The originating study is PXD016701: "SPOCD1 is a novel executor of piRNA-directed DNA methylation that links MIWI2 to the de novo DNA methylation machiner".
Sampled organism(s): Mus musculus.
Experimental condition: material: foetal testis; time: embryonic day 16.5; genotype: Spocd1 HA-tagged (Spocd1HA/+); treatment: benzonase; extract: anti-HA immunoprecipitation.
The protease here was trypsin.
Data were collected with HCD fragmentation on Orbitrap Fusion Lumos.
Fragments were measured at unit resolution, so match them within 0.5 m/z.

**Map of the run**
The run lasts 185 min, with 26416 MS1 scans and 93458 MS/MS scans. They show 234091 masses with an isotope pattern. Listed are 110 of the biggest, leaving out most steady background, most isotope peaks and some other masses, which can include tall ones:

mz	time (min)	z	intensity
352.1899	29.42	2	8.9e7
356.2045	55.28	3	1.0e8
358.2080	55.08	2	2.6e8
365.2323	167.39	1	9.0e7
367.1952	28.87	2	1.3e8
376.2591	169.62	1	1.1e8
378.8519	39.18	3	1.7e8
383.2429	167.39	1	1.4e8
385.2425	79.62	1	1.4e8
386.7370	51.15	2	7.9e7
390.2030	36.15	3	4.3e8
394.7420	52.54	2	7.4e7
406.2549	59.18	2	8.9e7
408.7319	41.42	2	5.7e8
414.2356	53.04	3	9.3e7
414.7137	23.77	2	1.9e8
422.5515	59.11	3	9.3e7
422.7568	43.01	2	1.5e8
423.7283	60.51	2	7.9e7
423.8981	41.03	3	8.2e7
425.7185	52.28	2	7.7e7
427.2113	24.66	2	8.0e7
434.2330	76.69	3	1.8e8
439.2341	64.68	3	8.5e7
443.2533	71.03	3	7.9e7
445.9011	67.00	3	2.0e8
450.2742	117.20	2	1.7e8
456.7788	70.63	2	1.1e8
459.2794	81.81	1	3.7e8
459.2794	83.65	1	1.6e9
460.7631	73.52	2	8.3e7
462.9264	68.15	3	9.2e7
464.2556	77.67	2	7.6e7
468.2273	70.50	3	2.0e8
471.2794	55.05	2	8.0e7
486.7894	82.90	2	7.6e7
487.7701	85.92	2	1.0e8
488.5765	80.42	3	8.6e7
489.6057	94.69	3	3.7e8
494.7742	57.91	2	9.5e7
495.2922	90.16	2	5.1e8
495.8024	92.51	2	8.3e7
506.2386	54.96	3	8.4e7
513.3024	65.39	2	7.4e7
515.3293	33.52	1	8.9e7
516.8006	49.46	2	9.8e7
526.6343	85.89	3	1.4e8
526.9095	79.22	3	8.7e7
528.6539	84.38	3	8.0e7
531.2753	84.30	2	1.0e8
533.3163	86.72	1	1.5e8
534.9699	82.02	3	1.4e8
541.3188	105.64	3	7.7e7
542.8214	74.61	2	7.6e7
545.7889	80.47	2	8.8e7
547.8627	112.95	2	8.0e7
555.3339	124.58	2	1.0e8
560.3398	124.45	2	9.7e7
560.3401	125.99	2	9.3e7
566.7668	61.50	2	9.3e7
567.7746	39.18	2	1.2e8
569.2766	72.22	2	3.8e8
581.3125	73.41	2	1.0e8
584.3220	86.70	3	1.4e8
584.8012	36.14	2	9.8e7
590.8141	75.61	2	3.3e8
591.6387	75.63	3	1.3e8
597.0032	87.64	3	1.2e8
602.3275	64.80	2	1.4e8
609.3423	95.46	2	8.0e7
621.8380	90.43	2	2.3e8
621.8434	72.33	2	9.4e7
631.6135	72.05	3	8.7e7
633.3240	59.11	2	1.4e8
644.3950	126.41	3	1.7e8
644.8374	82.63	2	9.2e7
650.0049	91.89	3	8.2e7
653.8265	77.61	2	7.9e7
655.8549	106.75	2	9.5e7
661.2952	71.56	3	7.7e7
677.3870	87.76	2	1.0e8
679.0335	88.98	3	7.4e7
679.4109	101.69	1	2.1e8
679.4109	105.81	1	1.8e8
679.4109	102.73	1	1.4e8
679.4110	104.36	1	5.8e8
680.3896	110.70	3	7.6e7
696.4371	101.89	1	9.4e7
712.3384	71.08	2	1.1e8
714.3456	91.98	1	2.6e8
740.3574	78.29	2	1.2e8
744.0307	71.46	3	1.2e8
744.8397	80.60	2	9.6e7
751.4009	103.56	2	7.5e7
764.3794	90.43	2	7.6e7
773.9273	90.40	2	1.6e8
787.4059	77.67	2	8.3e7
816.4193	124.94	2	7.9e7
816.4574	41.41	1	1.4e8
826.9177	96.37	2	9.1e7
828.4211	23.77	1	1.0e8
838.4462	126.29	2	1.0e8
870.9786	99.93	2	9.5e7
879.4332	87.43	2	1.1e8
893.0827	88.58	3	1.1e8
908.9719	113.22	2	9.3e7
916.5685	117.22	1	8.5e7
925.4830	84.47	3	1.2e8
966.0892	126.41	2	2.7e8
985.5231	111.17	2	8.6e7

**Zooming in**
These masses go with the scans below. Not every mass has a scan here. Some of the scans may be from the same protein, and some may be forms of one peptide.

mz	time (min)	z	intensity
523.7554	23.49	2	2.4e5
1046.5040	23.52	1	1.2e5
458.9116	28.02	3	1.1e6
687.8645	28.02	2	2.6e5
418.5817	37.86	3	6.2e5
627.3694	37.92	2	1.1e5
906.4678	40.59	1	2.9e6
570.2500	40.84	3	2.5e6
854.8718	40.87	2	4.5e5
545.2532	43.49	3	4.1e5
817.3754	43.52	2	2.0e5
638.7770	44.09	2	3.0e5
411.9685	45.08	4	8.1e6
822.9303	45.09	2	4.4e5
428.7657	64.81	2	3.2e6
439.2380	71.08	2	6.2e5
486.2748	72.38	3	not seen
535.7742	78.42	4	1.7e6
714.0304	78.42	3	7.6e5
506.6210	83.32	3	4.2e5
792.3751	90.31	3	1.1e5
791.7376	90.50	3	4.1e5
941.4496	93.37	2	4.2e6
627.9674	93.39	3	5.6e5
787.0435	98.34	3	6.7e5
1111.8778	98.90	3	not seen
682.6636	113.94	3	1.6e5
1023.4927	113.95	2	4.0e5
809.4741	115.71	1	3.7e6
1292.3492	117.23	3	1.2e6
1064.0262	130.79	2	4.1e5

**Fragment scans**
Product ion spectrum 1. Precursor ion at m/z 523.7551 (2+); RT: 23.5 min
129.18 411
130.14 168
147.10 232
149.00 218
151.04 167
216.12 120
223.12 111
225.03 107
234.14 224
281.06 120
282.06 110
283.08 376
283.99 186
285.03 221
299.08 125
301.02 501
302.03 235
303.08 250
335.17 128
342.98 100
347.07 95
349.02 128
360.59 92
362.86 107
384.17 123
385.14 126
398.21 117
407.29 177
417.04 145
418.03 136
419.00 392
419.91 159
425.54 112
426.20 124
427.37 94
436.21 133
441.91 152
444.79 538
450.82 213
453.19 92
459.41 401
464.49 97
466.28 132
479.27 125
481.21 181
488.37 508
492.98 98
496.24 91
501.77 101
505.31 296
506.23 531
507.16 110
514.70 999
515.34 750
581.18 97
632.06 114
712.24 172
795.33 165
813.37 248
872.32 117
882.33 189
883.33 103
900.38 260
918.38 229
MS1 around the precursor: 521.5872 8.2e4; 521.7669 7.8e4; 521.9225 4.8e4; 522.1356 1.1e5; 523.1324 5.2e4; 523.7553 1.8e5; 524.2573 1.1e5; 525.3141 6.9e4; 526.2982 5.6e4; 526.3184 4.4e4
Interpreted peaks: y1+ +K = 147.10; y2+ +S = 234.14; y3+ +T = 335.17; y4+ +M = 466.28; y7++ +HRE = 444.79; y8++ +S = 488.37; b5+ = 581.18; b6+ +M = 712.24; b7+ +T = 813.37; b8+ +S = 900.38; y1-H2O+ = 129.18; y2-H2O+ = 216.12; b7-H2O+ = 795.33; b8-H2O+ = 882.33; prec-H2O++ = 514.70
Top candidate: ASHREMTSK
Assignment confidence: 0.99
Not ruled out: none in contention
From: Programmed cell death protein 4 (Pdcd4, Q61823)

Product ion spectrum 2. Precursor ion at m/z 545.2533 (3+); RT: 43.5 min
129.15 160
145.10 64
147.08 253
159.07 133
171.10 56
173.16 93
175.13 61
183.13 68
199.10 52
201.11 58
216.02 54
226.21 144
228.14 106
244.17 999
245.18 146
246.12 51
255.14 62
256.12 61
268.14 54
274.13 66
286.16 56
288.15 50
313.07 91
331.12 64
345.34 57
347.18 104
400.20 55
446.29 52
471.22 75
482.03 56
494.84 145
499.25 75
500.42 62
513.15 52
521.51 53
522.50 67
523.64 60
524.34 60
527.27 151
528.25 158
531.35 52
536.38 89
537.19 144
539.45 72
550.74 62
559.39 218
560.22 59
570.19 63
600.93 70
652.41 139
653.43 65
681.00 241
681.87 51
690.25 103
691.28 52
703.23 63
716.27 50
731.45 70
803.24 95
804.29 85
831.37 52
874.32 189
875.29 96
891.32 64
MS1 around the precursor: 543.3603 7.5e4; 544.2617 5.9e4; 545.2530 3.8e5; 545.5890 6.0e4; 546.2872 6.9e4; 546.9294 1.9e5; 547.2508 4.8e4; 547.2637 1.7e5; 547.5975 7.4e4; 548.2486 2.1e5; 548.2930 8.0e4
Interpreted peaks: y1+ +K = 147.08; y2+ +P = 244.17; y4+ +SD = 446.29; y6+ +EQ = 703.23; y7+ +Q = 831.37; y10++ +ASK = 559.39; y11++ +W = 652.41; y12++ +G = 681.00; y13++ +T = 731.45; b2+ +DG = 173.16; b3+ +T = 274.13; b4+ +G = 331.12; b8+ = 803.24; y1-H2O+ = 129.15; y2-H2O+ = 226.21; b4-H2O+ = 313.07; b5-H2O+ = 499.25; b6-H2O+ = 570.19; a2+ = 145.10; W immonium = 159.07
Top candidate: DGTGWASKQEQSDPK
Assignment confidence: 0.99
Not ruled out: none in contention
From: Protein PRRC2A (Prrc2a, Q7TSC1)

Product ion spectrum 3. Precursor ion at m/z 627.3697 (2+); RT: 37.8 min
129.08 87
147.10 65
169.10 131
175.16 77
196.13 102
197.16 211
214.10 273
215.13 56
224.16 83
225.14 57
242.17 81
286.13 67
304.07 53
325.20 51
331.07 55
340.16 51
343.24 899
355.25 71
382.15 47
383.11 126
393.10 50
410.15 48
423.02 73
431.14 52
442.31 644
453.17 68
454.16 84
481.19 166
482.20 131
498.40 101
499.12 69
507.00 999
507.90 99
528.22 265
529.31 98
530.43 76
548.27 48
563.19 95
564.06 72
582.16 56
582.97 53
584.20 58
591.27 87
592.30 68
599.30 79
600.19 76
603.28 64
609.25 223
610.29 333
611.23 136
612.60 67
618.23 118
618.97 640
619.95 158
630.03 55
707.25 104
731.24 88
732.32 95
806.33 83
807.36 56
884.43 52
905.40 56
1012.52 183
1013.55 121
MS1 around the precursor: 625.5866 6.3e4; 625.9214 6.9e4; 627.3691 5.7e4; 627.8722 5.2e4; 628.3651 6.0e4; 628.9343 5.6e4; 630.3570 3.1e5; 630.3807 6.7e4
Interpreted peaks: y1+ +R = 175.16; y5+ = 603.28; y6+ +K = 731.24; y9+ +PAI = 1012.52; y9++ = 507.00; b2+ +QL = 242.17; b4+ +PA = 410.15; y2-NH3+ = 286.13; y3-NH3+ = 343.24; b2-H2O+ = 224.16; b4-NH3+ = 393.10; a2+ = 214.10; a4+ = 382.15; prec-H2O++ = 618.23; y9+ isotope = 1013.55
Top candidate: QLPAIKNEGKR
Assignment confidence: 0.99
Not ruled out: none in contention
From: Poly [ADP-ribose] polymerase 1 (Parp1, P11103)

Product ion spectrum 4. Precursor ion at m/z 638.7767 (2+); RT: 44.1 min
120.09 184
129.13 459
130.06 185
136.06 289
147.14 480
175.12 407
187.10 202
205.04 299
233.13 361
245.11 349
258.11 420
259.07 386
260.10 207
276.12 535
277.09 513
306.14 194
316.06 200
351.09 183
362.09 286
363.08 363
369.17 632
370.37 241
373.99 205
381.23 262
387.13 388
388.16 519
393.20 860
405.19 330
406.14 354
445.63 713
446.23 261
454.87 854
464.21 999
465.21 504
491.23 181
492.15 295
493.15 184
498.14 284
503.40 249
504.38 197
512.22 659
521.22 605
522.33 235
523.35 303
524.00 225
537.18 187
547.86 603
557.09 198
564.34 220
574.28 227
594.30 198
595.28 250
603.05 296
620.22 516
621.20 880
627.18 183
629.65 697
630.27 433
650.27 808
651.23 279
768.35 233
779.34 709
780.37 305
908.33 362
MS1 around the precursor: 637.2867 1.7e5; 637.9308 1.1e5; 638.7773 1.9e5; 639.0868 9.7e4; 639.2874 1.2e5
Interpreted peaks: y1+ +R = 175.12; y2+ +M = 306.14; y3+ +S = 393.20; y4+ +K = 521.22; y5+ +E = 650.27; y6+ +E = 779.34; y7+ +E = 908.33; y7++ = 454.87; y8++ +D = 512.22; y9++ +A = 547.86; b4+ = 369.17; b5+ +E = 498.14; b6+ +E = 627.18; b4-H2O+ = 351.09; prec-H2O++ = 629.65; y4+ isotope = 522.33; y5+ isotope = 651.23; y6+ isotope = 780.37
Top candidate: (-17.03)-QAADEEEKSMR
Assignment confidence: 0.99
Not ruled out: none in contention
From: Protein PRRC2A (Prrc2a, Q7TSC1)

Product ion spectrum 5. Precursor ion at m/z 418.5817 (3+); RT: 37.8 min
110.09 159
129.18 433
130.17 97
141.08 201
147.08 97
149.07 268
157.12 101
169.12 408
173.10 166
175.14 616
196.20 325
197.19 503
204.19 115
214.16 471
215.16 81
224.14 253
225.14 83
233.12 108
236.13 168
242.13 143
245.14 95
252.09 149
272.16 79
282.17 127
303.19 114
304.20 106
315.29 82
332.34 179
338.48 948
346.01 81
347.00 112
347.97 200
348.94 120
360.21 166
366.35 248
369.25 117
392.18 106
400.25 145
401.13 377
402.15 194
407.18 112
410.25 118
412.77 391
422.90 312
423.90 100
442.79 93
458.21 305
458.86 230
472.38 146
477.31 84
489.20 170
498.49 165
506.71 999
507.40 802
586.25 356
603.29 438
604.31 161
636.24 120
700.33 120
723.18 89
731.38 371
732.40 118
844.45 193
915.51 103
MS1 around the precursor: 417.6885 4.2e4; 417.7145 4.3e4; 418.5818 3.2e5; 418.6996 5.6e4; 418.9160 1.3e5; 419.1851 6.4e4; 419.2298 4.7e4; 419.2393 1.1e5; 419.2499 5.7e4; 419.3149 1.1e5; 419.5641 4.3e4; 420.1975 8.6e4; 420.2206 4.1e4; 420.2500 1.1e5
Same neutral mass as scan 3, in a different charge state and at about the same time. Shared peaks include that scan's b2+, b4+, y1+, y5+, y6+ and y9++.
Interpreted peaks: y1+ +R = 175.14; y2+ +K = 303.19; y3+ +G = 360.21; y4+ +E = 489.20; y5+ +N = 603.29; y6+ +K = 731.38; y6++ = 366.35; y7+ +I = 844.45; y7++ = 422.90; y8+ +A = 915.51; y8++ = 458.21; y9++ +P = 506.71; y9+++ = 338.48; b2+ +QL = 242.13; b4+ +PA = 410.25; y1-H2O+ = 157.12; b2-H2O+ = 224.14; b4-H2O+ = 392.18; a2+ = 214.16; prec-H2O+++ = 412.77; y5+ isotope = 604.31; y6+ isotope = 732.40
Top candidate: QLPAIKNEGKR
Assignment confidence: 0.99
Not ruled out: none in contention
From: Poly [ADP-ribose] polymerase 1 (Parp1, P11103)

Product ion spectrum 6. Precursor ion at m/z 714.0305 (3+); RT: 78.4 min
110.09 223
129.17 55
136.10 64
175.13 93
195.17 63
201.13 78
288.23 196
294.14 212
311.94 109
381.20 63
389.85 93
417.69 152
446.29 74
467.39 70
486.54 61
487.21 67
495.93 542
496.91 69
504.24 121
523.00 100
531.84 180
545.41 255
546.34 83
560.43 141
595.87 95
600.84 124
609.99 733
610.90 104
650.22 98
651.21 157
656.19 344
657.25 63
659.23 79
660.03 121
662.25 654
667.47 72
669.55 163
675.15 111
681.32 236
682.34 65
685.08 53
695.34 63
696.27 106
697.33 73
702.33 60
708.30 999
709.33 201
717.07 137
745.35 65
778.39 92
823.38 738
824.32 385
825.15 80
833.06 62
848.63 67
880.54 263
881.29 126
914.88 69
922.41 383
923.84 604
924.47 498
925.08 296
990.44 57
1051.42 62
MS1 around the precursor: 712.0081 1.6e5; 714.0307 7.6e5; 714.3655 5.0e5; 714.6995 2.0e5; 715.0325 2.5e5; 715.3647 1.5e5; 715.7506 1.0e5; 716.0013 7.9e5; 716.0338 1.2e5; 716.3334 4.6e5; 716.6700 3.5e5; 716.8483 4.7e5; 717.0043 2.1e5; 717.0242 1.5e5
Interpreted peaks: y1+ +R = 175.13; y2+ +L = 288.23; y4+ +SE = 504.24; y5+ +F = 651.21; y6+ +G = 708.30; y7+ +D = 823.38; y8+ +V = 922.41; y9+ +E = 1051.42; y15++ = 880.54; y16++ +S = 923.84; y17+++ +H = 662.25; y18+++ +G = 681.32; b3+ +VGH = 294.14; b4+ +S = 381.20; b7+ +IRQ = 778.39; b7++ = 389.85; b9+ +PD = 990.44; b9++ = 495.93; b10++ +V = 545.41; b11++ +E = 609.99; b13++ +VD = 717.07; b14++ +G = 745.35; b18+++ = 656.19; b11-H2O++ = 600.84; a2+ = 129.17; H immonium = 110.09; y6+ isotope = 709.33; y7+ isotope = 824.32
Top candidate: VGHSIRQPDVEVDGFSELR
Assignment confidence: 0.99
Not ruled out: none in contention
From: a variant or close relative of Poly [ADP-ribose] polymerase 1 (Parp1, P11103)

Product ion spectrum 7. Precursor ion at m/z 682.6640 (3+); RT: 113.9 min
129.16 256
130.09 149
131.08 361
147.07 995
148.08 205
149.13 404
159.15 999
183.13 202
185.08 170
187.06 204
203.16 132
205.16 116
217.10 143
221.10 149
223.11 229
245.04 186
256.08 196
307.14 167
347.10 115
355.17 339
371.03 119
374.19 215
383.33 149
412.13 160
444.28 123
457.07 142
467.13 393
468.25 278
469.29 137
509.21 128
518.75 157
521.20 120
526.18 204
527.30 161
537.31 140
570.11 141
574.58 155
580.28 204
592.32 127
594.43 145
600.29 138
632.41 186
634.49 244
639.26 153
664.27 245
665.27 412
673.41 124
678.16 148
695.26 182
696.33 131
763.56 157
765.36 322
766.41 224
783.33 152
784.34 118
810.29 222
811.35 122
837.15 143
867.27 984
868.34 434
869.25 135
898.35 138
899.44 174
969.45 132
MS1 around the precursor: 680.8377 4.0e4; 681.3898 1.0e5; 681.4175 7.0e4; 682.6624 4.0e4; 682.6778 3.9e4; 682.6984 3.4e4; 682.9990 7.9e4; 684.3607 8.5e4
Interpreted peaks: y1+ +K = 147.07; y2+ +C(+57.02) = 307.14; y3+ +C(+57.02) = 467.13; y4+ +I = 580.28; y5+ +D = 695.26; y6+ +D = 810.29; y7+ +G = 867.27; y10++ +PLW = 632.41; b4+ = 412.13; b5+ +N = 526.18; b6+ +L = 639.26; b8+ +GS = 783.33; b5-NH3+ = 509.21; b8-H2O+ = 765.36; W immonium = 159.15; y6+ isotope = 811.35; y7+ isotope = 868.34
Top candidate: IGIQNLGSPLWGDDIC(+57.02)C(+57.02)K
Assignment confidence: 0.99
Not ruled out: none in contention
From: Elongator complex protein 4 (Elp4, Q9ER73)

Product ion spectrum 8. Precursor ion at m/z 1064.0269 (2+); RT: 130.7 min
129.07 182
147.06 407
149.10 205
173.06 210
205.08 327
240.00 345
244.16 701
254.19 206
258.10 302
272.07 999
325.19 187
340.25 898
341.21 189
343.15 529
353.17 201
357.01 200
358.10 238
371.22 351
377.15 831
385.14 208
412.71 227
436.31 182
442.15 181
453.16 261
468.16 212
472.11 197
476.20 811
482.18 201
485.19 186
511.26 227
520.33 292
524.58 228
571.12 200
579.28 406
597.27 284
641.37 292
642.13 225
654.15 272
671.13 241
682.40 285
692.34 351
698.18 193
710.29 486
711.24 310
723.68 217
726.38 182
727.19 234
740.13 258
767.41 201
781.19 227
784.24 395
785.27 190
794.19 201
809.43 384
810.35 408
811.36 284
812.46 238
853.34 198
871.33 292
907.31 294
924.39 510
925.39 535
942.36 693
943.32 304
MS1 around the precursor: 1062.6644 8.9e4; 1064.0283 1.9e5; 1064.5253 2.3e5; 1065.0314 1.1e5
Interpreted peaks: y2+ +VS = 205.08; y4+ +N(+0.98)G = 377.15; y5+ +V = 476.20; b4+ = 371.22; b5+ +N = 485.19; b7+ +GE = 671.13; b8+ +L = 784.24; b9+ +S = 871.33; b10+ +A = 942.36; b4-H2O+ = 353.17; b5-NH3+ = 468.16; b7-NH3+ = 654.15; b9-H2O+ = 853.34; b10-H2O+ = 924.39; b10-NH3+ = 925.39; a4+ = 343.15; b8+ isotope = 785.27; b10+ isotope = 943.32
Top candidate: GPSENGELSAPLELGSLVN(+0.98)GVS
Assignment confidence: 0.90
Not ruled out: none in contention
From: FMR1 autosomal homolog 2 (Fxr2, A0A991EKZ2)

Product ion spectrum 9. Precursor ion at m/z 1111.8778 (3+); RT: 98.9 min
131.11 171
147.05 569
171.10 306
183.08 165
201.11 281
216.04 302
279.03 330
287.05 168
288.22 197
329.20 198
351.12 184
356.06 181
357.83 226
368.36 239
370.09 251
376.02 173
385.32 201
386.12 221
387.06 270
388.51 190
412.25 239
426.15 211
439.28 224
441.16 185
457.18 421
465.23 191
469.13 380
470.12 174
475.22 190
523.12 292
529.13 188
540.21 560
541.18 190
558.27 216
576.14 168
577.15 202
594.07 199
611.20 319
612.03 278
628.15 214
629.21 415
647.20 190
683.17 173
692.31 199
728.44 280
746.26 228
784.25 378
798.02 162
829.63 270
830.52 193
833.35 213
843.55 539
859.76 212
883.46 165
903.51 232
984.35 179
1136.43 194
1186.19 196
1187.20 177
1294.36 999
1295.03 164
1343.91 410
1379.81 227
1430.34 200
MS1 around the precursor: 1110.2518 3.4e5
Interpreted peaks: y2+ +LR = 288.22; y5+ +M(+15.99)QE = 692.31; y22++ = 1136.43; y23++ +V = 1186.19; y25++ +TD = 1294.36; y26++ +V = 1343.91; b3+ +SGA = 216.04; b6+ +STA = 475.22; b7+ +T = 576.14; b8+ +A = 647.20; b9+ +V = 746.26; y7-NH3+ = 903.51; b5-H2O+ = 386.12; b6-H2O+ = 457.18; b7-H2O+ = 558.27; b8-H2O+ = 629.21; b9-H2O+ = 728.44; b19++ or y24+++ = 829.63
Top candidate: SGASTATAVTDVPSGNLAGAGEAGKLEEVM(+15.99)QELR selected as M+1
Assignment confidence: 0.65
Not ruled out: SGASTATAVTDVPSGN(+0.98)LAGAGEAGKLEEVM(+15.99)QELR (confidence 0.10)
Deamidation and a 13C precursor both add about 1 Da.
From: Coronin-1B (Coro1b, Q9WUM3), if the peptide is right

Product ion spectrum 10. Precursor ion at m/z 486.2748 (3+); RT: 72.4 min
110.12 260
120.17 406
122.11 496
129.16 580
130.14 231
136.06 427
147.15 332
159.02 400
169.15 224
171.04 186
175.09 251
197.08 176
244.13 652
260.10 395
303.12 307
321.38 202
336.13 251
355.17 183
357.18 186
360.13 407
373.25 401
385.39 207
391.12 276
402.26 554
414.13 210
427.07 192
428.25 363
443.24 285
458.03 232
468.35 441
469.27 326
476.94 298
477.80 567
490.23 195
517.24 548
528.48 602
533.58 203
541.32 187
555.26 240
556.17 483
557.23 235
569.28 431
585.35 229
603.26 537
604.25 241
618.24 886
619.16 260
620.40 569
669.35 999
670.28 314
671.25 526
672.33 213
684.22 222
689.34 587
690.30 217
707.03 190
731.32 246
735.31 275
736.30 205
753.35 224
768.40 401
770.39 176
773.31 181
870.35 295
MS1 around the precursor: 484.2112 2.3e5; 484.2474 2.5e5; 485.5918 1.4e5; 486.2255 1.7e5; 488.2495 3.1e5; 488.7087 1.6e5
Interpreted peaks: y1+ +R = 175.09; y3+ +AG = 303.12; y4+ +V = 402.26; y5+ +D = 517.24; y6+ +T = 618.24; y7+ +A = 689.34; b2+ +AG = 129.16; b5+ +AKD = 443.24; b6+ +I = 556.17; b7+ +L = 669.35; b8+ +V = 768.40; b11++ +ATD = 528.48; y8-H2O+ = 770.39; b6+ isotope = 557.23; y6+ isotope = 619.16; b7+ isotope = 670.28; y7+ isotope = 690.30
Top candidate: AGAKDILVATDVAGR
Assignment confidence: 0.99
Not ruled out: none in contention
From: Probable ATP-dependent RNA helicase DDX23 (Ddx23, D3Z0M9)

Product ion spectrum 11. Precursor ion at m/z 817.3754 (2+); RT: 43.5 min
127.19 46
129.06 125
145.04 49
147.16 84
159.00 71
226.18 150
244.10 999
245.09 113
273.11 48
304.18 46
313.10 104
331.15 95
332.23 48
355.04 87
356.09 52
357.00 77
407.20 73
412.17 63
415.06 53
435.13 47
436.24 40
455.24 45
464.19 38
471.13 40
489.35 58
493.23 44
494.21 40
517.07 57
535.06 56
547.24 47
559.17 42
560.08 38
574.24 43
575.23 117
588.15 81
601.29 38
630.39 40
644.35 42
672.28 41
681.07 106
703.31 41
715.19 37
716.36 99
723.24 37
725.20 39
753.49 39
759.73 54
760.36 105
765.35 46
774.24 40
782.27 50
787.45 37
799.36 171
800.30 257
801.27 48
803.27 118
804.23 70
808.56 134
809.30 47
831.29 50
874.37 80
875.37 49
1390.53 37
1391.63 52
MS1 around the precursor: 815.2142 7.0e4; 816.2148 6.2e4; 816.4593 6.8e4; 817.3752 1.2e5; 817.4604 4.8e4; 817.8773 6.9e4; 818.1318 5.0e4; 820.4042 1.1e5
The same neutral mass as scan 2, at another charge and at about the same time. Recurring here: scan 2's b4+, b8+, y1+, y2+, y6+, y7+, y10++ and y12++.
Interpreted peaks: y1+ +K = 147.16; y2+ +P = 244.10; y5+ +QSD = 574.24; y6+ +E = 703.31; y7+ +Q = 831.29; y10++ +ASK = 559.17; y12++ +GW = 681.07; y14++ +GT = 760.36; b4+ = 331.15; b5+ +W = 517.07; b6+ +A = 588.15; b8+ +SK = 803.27; b13+ = 1390.53; y1-H2O+ = 129.06; y2-H2O+ = 226.18; b4-H2O+ = 313.10; a2+ = 145.04; prec-H2O++ = 808.56; W immonium = 159.00; b8+ isotope = 804.23
Top candidate: DGTGWASKQEQSDPK
Assignment confidence: 0.99
Not ruled out: none in contention
From: Protein PRRC2A (Prrc2a, Q7TSC1)

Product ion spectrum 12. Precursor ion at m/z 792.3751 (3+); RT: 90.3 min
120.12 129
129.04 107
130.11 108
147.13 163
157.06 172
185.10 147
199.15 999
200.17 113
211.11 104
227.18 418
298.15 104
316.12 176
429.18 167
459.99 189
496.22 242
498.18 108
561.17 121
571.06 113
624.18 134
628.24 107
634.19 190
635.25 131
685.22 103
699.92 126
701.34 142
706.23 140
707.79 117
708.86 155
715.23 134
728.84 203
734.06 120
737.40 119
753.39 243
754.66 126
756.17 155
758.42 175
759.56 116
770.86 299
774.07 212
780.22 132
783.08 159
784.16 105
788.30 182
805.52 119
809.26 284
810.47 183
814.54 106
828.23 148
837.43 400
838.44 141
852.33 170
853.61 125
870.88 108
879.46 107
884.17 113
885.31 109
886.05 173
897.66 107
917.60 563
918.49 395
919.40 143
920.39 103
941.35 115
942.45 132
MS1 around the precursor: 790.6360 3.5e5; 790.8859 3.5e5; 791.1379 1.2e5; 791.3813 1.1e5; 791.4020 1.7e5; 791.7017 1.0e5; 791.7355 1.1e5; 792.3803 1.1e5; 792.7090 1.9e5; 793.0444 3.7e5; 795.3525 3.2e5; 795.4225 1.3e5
Interpreted peaks: y1+ +K = 147.13; y4+ +SFD = 496.22; y5+ +K = 624.18; y6+ +E = 753.39; y7+ +V = 852.33; y12++ = 708.86; y13++ +V = 758.42; y15++ +GT = 837.43; y16++ +C(+57.02) = 917.60; b2+ +LL = 227.18; b4+ +SD = 429.18; y1-NH3+ = 130.11; a2+ = 199.15; F immonium = 120.12
Top candidate: LLSDLC(+57.02)GTVM(+15.99)STNDVEKSFDK
Assignment confidence: 0.99
Not ruled out: none in contention
From: Programmed cell death protein 4 (Pdcd4, Q61823)

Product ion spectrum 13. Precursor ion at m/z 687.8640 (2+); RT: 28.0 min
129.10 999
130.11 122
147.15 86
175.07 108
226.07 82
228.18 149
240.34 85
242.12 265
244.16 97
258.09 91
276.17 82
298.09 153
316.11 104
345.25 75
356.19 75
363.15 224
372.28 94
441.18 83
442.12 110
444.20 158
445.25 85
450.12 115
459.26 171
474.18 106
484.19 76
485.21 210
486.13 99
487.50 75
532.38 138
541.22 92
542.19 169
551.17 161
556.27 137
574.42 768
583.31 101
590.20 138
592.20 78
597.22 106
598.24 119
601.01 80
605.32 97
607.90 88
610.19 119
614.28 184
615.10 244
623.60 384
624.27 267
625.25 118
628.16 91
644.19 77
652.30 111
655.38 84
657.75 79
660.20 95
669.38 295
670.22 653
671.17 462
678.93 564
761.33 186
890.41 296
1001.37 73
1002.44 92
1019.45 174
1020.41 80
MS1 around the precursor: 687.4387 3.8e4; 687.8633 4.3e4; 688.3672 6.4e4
Interpreted peaks: y1+ +K = 147.15; y2+ +E = 276.17; y3+ +S = 363.15; y5+ +NK = 605.32; y7+ +GV = 761.33; y8+ +E = 890.41; y9+ +E = 1019.45; y10++ +K = 574.42; y11++ +V = 623.60; b3+ +GAV = 228.18; b4+ +K = 356.19; b5+ +E = 485.21; b6+ +E = 614.28; y2-H2O+ = 258.09; y3-H2O+ = 345.25; y4-NH3+ = 474.18; y9-H2O+ = 1001.37; y9-NH3+ = 1002.44; b6-NH3+ = 597.22; b2+ or y1-H2O+ = 129.10; prec-H2O++ = 678.93; y9+ isotope = 1020.41
Top candidate: GAVKEEGVNKSEK
Assignment confidence: 0.99
Not ruled out: none in contention
From: a variant or close relative of Poly [ADP-ribose] polymerase 1 (Parp1, P11103)

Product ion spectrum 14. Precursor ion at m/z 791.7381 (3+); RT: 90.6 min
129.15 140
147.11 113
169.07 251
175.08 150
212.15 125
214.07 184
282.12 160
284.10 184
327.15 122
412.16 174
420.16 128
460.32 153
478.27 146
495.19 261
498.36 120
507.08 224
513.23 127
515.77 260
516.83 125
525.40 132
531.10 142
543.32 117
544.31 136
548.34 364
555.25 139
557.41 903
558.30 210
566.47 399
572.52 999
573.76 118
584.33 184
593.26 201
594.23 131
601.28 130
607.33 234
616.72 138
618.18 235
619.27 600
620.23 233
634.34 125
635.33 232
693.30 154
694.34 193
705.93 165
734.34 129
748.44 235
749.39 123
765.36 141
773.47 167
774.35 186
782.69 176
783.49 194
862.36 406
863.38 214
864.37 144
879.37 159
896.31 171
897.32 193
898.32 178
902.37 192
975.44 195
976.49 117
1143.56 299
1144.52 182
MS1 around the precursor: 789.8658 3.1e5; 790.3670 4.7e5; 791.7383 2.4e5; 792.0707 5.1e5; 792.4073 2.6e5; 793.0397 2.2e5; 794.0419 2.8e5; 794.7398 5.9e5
Interpreted peaks: y1+ +R = 175.08; y4+ +NAF = 507.08; y5+ +Q = 635.33; y6+ +L = 748.44; y7+ +N = 862.36; y8+ +L = 975.44; y10+ +PA = 1143.56; y10++ = 572.52; b4+ = 420.16; b5+ +K = 548.34; b6+ +A = 619.27; b8+ +PG = 773.47; b9+ +E = 902.37; b10++ +Q = 515.77; b11++ +T = 566.47; b5-NH3+ = 531.10; b6-H2O+ = 601.28; b11-H2O++ = 557.41; b6+ isotope = 620.23; y6+ isotope = 749.39; y7+ isotope = 863.38; y8+ isotope = 976.49; y10+ isotope = 1144.52
Top candidate: ASNM(+15.99)KAPGEQTVPALNLQNAFR
Assignment confidence: 0.99
Not ruled out: none in contention
From: FACT complex subunit SPT16 (Supt16h, Q920B9)

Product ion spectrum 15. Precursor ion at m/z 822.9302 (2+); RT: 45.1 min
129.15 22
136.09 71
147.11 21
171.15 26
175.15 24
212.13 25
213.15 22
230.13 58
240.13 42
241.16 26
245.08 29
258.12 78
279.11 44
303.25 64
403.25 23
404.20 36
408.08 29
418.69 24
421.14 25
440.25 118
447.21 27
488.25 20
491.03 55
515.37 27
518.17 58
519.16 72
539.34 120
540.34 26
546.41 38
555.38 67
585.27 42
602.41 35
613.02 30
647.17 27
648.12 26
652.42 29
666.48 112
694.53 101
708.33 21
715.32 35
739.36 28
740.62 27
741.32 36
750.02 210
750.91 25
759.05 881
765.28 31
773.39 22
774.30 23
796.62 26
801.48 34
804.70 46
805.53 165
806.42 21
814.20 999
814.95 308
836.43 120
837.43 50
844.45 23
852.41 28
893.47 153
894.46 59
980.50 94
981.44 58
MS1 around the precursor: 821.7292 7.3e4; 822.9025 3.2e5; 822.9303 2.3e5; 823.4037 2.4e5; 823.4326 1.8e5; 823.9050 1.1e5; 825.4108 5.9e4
Interpreted peaks: y1+ +K = 147.11; y2+ +R = 303.25; y4+ +VI = 515.37; y7+ +EAE = 844.45; y11++ = 666.48; b5+ = 585.27; b7+ +SE = 801.48; b13++ = 750.02; y1-H2O+ = 129.15; a2+ = 171.15; prec-H2O++ = 814.20
Top candidate: VVDRDSEEAEVIRK
Assignment confidence: 0.99
Not ruled out: none in contention
From: Poly [ADP-ribose] polymerase 1 (Parp1, P11103)

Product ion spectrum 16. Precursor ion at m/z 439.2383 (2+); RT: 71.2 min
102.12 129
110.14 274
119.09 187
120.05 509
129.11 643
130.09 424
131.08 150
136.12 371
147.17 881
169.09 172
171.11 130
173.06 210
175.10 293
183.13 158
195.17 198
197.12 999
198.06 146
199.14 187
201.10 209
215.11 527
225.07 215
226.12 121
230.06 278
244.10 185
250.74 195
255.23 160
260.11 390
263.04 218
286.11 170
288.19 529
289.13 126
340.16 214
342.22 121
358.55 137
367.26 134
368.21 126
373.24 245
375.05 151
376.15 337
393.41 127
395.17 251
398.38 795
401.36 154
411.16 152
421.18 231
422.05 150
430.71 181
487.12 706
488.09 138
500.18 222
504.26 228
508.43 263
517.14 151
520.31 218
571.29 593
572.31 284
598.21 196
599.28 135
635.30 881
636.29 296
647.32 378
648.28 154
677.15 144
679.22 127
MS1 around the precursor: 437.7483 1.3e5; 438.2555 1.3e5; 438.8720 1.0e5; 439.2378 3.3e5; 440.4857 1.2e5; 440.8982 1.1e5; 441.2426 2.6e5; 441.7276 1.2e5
Interpreted peaks: y1+ +K = 147.17; y2+ +L = 260.11; y3+ +L = 373.24; y4+ +M(+15.99) = 520.31; y5+ +D = 635.30; y1-H2O+ = 129.11; b2-H2O+ = 225.07; b3-H2O+ = 340.16; b4-H2O+ = 487.12; a1+ = 102.12; a2+ = 215.11; b4-H2O+ isotope = 488.09; y5+ isotope = 636.29
Top candidate: EIDM(+15.99)LLK
Assignment confidence: 0.99
Not ruled out: none in contention
From: Programmed cell death protein 4 (Pdcd4, Q61823)

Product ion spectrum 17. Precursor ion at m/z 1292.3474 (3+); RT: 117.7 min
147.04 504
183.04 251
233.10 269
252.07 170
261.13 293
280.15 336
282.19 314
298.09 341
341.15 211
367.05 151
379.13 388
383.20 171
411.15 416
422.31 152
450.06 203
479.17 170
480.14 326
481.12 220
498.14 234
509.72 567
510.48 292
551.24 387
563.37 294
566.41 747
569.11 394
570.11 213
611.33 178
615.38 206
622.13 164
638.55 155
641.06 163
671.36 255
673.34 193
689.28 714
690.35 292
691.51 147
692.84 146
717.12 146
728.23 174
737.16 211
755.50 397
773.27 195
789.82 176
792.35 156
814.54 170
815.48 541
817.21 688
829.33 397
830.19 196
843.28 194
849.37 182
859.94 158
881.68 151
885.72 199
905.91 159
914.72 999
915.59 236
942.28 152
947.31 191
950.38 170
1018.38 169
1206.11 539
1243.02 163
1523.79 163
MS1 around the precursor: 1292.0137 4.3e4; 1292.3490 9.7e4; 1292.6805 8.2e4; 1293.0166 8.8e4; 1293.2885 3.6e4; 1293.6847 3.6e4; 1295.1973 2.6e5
Interpreted peaks: y1+ +K = 147.04; y4+ +SNM = 479.17; y6+ +PL = 689.28; y7+ +K = 817.21; y10++ +PAD = 551.24; y13++ +SSA = 673.34; y16++ +AVN = 815.48; y18++ +PT = 914.72; y19++ +A = 950.38; y31++ = 1523.79; b2+ +IF = 261.13; b6+ = 671.36; b8+ +SA = 829.33; a2+ = 233.10; y6+ isotope = 690.35; b8+ isotope = 830.19
Top candidate: IFPPESSAPAPLALPLSVTSAPTAVNSSAPADKPLSNMK selected as M+1
Assignment confidence: 0.60
Not ruled out: IFPPESSAPAPLALPLSVTSAPTAVN(+0.98)SSAPADKPLSNMK (confidence 0.20)
Deamidation and a 13C precursor both add about 1 Da.
From: a variant or close relative of Poly [ADP-ribose] polymerase 1 (Parp1, P11103), if the peptide is right

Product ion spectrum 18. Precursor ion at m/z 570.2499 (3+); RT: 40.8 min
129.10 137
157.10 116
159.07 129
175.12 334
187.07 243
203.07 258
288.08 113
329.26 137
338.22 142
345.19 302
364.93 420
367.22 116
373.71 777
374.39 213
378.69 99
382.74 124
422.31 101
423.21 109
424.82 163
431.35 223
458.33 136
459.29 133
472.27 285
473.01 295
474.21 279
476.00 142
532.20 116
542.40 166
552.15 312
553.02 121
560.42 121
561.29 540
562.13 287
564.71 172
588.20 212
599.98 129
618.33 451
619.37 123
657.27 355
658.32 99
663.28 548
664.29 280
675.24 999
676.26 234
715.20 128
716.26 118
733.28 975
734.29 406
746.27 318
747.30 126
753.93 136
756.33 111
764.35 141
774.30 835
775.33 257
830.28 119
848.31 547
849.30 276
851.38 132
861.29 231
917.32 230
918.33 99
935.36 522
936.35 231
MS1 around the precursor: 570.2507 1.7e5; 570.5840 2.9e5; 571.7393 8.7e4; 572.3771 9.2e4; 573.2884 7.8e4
Interpreted peaks: y1+ +R = 175.12; y3+ +AV = 345.19; y4+ +E = 474.21; y5+ +S = 561.29; y6+ +G = 618.33; y7+ +N(+0.98) = 733.28; y7++ = 367.22; y8+ +D = 848.31; y8++ = 424.82; y9+ +S = 935.36; y15++ = 753.93; b2+ +DS = 203.07; b6+ = 588.20; b7+ +S = 675.24; b7++ = 338.22; b8+ +V = 774.30; b9+ +S = 861.29; b9++ = 431.35; y1-H2O+ = 157.10; b7-H2O+ = 657.27; b8-H2O+ = 756.33; b8-H2O++ = 378.69; b9-H2O++ = 422.31; y6+ isotope = 619.37; b7-H2O+ isotope = 658.32; b7+ isotope = 676.26; y7+ isotope = 734.29; b8+ isotope = 775.33; y8+ isotope = 849.30; y9+ isotope = 936.35
Top candidate: DSGRGDSVSDN(+0.98)GSEAVR
Assignment confidence: 0.90
Not ruled out: none in contention
From: Programmed cell death protein 4 (Pdcd4, Q61823)

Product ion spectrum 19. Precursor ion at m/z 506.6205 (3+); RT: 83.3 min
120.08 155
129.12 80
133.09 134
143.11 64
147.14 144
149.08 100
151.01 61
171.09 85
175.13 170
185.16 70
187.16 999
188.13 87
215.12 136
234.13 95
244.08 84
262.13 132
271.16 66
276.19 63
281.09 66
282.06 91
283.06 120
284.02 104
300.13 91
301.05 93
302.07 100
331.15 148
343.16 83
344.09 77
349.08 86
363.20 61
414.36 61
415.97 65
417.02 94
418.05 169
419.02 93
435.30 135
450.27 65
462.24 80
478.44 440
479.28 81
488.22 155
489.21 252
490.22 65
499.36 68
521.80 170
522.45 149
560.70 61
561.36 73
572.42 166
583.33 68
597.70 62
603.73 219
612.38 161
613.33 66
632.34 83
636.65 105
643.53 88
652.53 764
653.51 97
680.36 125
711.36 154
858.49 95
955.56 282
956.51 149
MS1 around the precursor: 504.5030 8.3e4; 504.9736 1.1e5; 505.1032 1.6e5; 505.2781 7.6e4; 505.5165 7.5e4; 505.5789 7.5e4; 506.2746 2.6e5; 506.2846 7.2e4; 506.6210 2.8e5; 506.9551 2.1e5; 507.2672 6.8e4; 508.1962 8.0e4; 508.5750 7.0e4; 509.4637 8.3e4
Interpreted peaks: y1+ +K = 147.14; y3+ +PV = 343.16; y4+ +R = 499.36; y5+ +L = 612.38; y6+ +V = 711.36; y7+ +F = 858.49; y8+ +P = 955.56; y8++ = 478.44; y9++ +S = 521.80; y10++ +T = 572.42; y11++ +C(+57.02) = 652.53; b2+ +TL = 215.12; b6++ = 331.15; y1-H2O+ = 129.12; y11-H2O++ = 643.53; a2+ = 187.16; F immonium = 120.08; y5+ isotope = 613.33; y8+ isotope = 956.51
Top candidate: TLC(+57.02)TSPFVLRPVK
Assignment confidence: 0.99
Not ruled out: none in contention
From: CST complex subunit CTC1 (Ctc1, Q5SUQ9)

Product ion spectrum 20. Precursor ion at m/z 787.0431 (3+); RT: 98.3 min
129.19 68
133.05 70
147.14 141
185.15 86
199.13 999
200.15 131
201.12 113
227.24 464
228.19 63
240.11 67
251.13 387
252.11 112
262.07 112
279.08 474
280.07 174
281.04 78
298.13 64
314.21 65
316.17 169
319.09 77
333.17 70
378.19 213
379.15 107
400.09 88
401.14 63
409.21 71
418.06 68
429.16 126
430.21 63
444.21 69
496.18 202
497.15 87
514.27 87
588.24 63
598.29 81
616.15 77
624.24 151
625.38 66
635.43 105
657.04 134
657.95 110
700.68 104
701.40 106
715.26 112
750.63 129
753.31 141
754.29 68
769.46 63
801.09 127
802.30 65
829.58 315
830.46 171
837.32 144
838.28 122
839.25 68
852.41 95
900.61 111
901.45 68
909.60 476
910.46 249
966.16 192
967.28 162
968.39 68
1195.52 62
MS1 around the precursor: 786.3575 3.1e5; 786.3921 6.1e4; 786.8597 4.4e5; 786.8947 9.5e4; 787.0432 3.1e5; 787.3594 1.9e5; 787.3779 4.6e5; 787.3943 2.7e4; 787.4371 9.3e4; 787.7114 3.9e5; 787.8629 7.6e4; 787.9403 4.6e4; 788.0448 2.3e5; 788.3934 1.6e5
Compared with scan 12, this peptide measures about 16.00 Da lighter. Shared peaks include scan 12's b2+, b4+, y1+, y4+, y5+, y6+ and y7+. Moved by the same mass, divided by the ion's charge: that scan's y12++ to 700.68, y13++ to 750.63, y15++ to 829.58, y16++ to 909.60.
Interpreted peaks: y1+ +K = 147.14; y2+ +D = 262.07; y3+ +F = 409.21; y4+ +S = 496.18; y5+ +K = 624.24; y6+ +E = 753.31; y7+ +V = 852.41; y11++ = 635.43; y12++ +M = 700.68; y13++ +V = 750.63; y14++ +T = 801.09; y15++ +G = 829.58; y16++ +C(+57.02) = 909.60; y17++ +L = 966.16; b2+ +LL = 227.24; b3+ +S = 314.21; b4+ +D = 429.16; a2+ = 199.13; a5+ = 514.27; y4+ isotope = 497.15; y5+ isotope = 625.38
Top candidate: LLSDLC(+57.02)GTVMSTNDVEKSFDK
Assignment confidence: 0.99
Not ruled out: none in contention
From: Programmed cell death protein 4 (Pdcd4, Q61823)

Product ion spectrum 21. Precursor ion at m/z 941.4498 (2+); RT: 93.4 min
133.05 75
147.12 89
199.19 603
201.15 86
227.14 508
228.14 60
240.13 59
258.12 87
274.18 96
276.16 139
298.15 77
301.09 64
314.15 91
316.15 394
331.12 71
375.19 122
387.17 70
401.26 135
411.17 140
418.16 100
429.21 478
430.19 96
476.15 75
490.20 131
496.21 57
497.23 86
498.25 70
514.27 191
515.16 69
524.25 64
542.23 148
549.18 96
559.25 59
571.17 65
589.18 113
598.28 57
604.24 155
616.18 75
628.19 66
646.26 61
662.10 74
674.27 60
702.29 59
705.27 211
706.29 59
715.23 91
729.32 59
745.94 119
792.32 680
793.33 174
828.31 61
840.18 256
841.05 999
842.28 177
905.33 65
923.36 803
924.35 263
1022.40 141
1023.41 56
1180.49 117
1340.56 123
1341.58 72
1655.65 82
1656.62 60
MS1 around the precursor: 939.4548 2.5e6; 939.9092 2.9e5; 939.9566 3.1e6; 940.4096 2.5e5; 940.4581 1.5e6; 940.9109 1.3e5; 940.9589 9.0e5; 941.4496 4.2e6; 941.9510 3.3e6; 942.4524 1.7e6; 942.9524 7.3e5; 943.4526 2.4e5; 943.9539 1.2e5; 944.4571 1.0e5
Against scan 20, the neutral mass is about 477.22 Da lighter. The peaks in common include that scan's b2+, b3+, b4+ and y1+. Moved by the same mass: scan 20's y6+ to 276.16 (y2+ here), y7+ to 375.19 (y3+ here).
Interpreted peaks: y1+ +K = 147.12; y2+ +E = 276.16; y3+ +V = 375.19; y4+ +D = 490.20; y5+ +N = 604.24; y6+ +T = 705.27; y7+ +S = 792.32; y8+ +M = 923.36; y9+ +V = 1022.40; y11+ +GT = 1180.49; y12+ +C(+57.02) = 1340.56; y15+ +SDL = 1655.65; y15++ = 828.31; b2+ +LL = 227.14; b3+ +S = 314.15; b4+ +D = 429.21; b5+ +L = 542.23; b6+ +C(+57.02) = 702.29; y2-H2O+ = 258.12; y8-H2O+ = 905.33; b4-H2O+ = 411.17; b5-H2O+ = 524.25; a2+ = 199.19; a4+ = 401.26; a5+ = 514.27; a6+ = 674.27; b4+ isotope = 430.19; y6+ isotope = 706.29; y7+ isotope = 793.33; y8+ isotope = 924.35; y9+ isotope = 1023.41; y12+ isotope = 1341.58; y15+ isotope = 1656.62
Top candidate: LLSDLC(+57.02)GTVMSTNDVEK
Assignment confidence: 0.99
Not ruled out: none in contention
From: Programmed cell death protein 4 (Pdcd4, Q61823)

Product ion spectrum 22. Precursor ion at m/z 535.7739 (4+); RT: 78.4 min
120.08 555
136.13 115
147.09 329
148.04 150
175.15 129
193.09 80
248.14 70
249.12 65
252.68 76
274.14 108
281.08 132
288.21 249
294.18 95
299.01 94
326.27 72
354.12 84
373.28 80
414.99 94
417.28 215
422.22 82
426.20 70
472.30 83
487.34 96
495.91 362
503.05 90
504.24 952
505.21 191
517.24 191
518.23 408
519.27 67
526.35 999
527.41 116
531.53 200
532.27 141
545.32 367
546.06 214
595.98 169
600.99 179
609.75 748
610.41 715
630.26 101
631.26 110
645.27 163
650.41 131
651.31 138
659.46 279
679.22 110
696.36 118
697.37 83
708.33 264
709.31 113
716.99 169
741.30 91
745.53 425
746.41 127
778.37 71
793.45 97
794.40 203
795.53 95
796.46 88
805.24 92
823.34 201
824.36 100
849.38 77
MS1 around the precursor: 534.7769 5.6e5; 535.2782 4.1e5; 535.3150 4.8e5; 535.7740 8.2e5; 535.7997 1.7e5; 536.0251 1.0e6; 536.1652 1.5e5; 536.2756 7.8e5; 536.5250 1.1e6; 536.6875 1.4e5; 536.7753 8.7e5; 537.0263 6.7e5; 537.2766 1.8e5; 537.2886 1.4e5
Same neutral mass as scan 6, in a different charge state and at about the same time. Shared peaks include that scan's b13++, b14++, y1+, y2+, y4+, y5+, y6+ and y7+.
Interpreted peaks: y1+ +R = 175.15; y2+ +L = 288.21; y3+ +E = 417.28; y4+ +S = 504.24; y4++ = 252.68; y5+ +F = 651.31; y6+ +G = 708.33; y7+ +D = 823.34; y9++ +EV = 526.35; b3+ +VGH = 294.18; b5++ +SI = 248.14; b7+ +RQ = 778.37; b9++ +PD = 495.91; b10++ +V = 545.32; b11++ +E = 609.75; b12++ +V = 659.46; b13++ +D = 716.99; b14++ +G = 745.53; b6+ or b12-H2O++ = 650.41; prec-H2O++++ = 531.53; F immonium = 120.08; y4+ isotope = 505.21; y6+ isotope = 709.31; y7+ isotope = 824.36
Top candidate: VGHSIRQPDVEVDGFSELR
Assignment confidence: 0.70
Not ruled out: VGQSIRHPDVEVDGFSELR (confidence 0.25)
More than one sequence is compatible with the scan.
From: a variant or close relative of Poly [ADP-ribose] polymerase 1 (Parp1, P11103), if the peptide is right

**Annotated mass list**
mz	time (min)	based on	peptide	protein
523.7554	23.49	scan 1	ASHREMTSK	Pdcd4
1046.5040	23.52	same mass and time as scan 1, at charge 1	ASHREMTSK	Pdcd4
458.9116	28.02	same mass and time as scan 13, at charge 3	GAVKEEGVNKSEK	a variant or close relative of Parp1
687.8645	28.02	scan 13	GAVKEEGVNKSEK	a variant or close relative of Parp1
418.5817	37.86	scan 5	QLPAIKNEGKR	Parp1
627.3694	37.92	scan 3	QLPAIKNEGKR	Parp1
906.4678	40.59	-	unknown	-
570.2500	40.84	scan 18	DSGRGDSVSDN(+0.98)GSEAVR	Pdcd4
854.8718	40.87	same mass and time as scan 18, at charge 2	DSGRGDSVSDN(+0.98)GSEAVR	Pdcd4
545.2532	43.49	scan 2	DGTGWASKQEQSDPK	Prrc2a
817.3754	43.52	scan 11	DGTGWASKQEQSDPK	Prrc2a
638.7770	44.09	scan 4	(-17.03)-QAADEEEKSMR	Prrc2a
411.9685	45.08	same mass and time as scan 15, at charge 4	VVDRDSEEAEVIRK	Parp1
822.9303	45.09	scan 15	VVDRDSEEAEVIRK	Parp1
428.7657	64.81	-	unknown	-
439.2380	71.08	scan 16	EIDM(+15.99)LLK	Pdcd4
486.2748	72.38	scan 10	AGAKDILVATDVAGR	Ddx23
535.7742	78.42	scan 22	VGHSIRQPDVEVDGFSELR (uncertain)	a variant or close relative of Parp1, if the peptide is right
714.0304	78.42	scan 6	VGHSIRQPDVEVDGFSELR	a variant or close relative of Parp1
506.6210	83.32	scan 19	TLC(+57.02)TSPFVLRPVK	Ctc1
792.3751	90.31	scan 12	LLSDLC(+57.02)GTVM(+15.99)STNDVEKSFDK	Pdcd4
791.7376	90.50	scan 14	ASNM(+15.99)KAPGEQTVPALNLQNAFR	Supt16h
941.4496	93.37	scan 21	LLSDLC(+57.02)GTVMSTNDVEK	Pdcd4
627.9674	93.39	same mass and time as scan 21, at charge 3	LLSDLC(+57.02)GTVMSTNDVEK	Pdcd4
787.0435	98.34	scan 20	LLSDLC(+57.02)GTVMSTNDVEKSFDK	Pdcd4
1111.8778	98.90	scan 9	SGASTATAVTDVPSGNLAGAGEAGKLEEVM(+15.99)QELR selected as M+1 (uncertain)	Coro1b, if the peptide is right
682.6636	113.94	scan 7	IGIQNLGSPLWGDDIC(+57.02)C(+57.02)K	Elp4
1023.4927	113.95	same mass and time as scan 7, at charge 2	IGIQNLGSPLWGDDIC(+57.02)C(+57.02)K	Elp4
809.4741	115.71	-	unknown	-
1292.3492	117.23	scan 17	IFPPESSAPAPLALPLSVTSAPTAVNSSAPADKPLSNMK selected as M+1 (uncertain)	a variant or close relative of Parp1, if the peptide is right
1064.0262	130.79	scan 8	GPSENGELSAPLELGSLVN(+0.98)GVS	Fxr2

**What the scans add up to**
- Scans 1, 12, 16, 18, 20 and 21: 5 peptides of Programmed cell death protein 4 (Pdcd4, Q61823). These scans cover residues 70-86, 213-242 and 330-336 of its 469 residues.
- Scans 2, 4 and 11: 2 peptides of Protein PRRC2A (Prrc2a, Q7TSC1). These scans cover residues 82-96 and 812-822 of its 2158 residues.
- Scans 3, 5, 6, 13 and 15: 4 peptides of Poly [ADP-ribose] polymerase 1 (Parp1, P11103) or of its close relatives. Scans 17 and 22 may belong here too.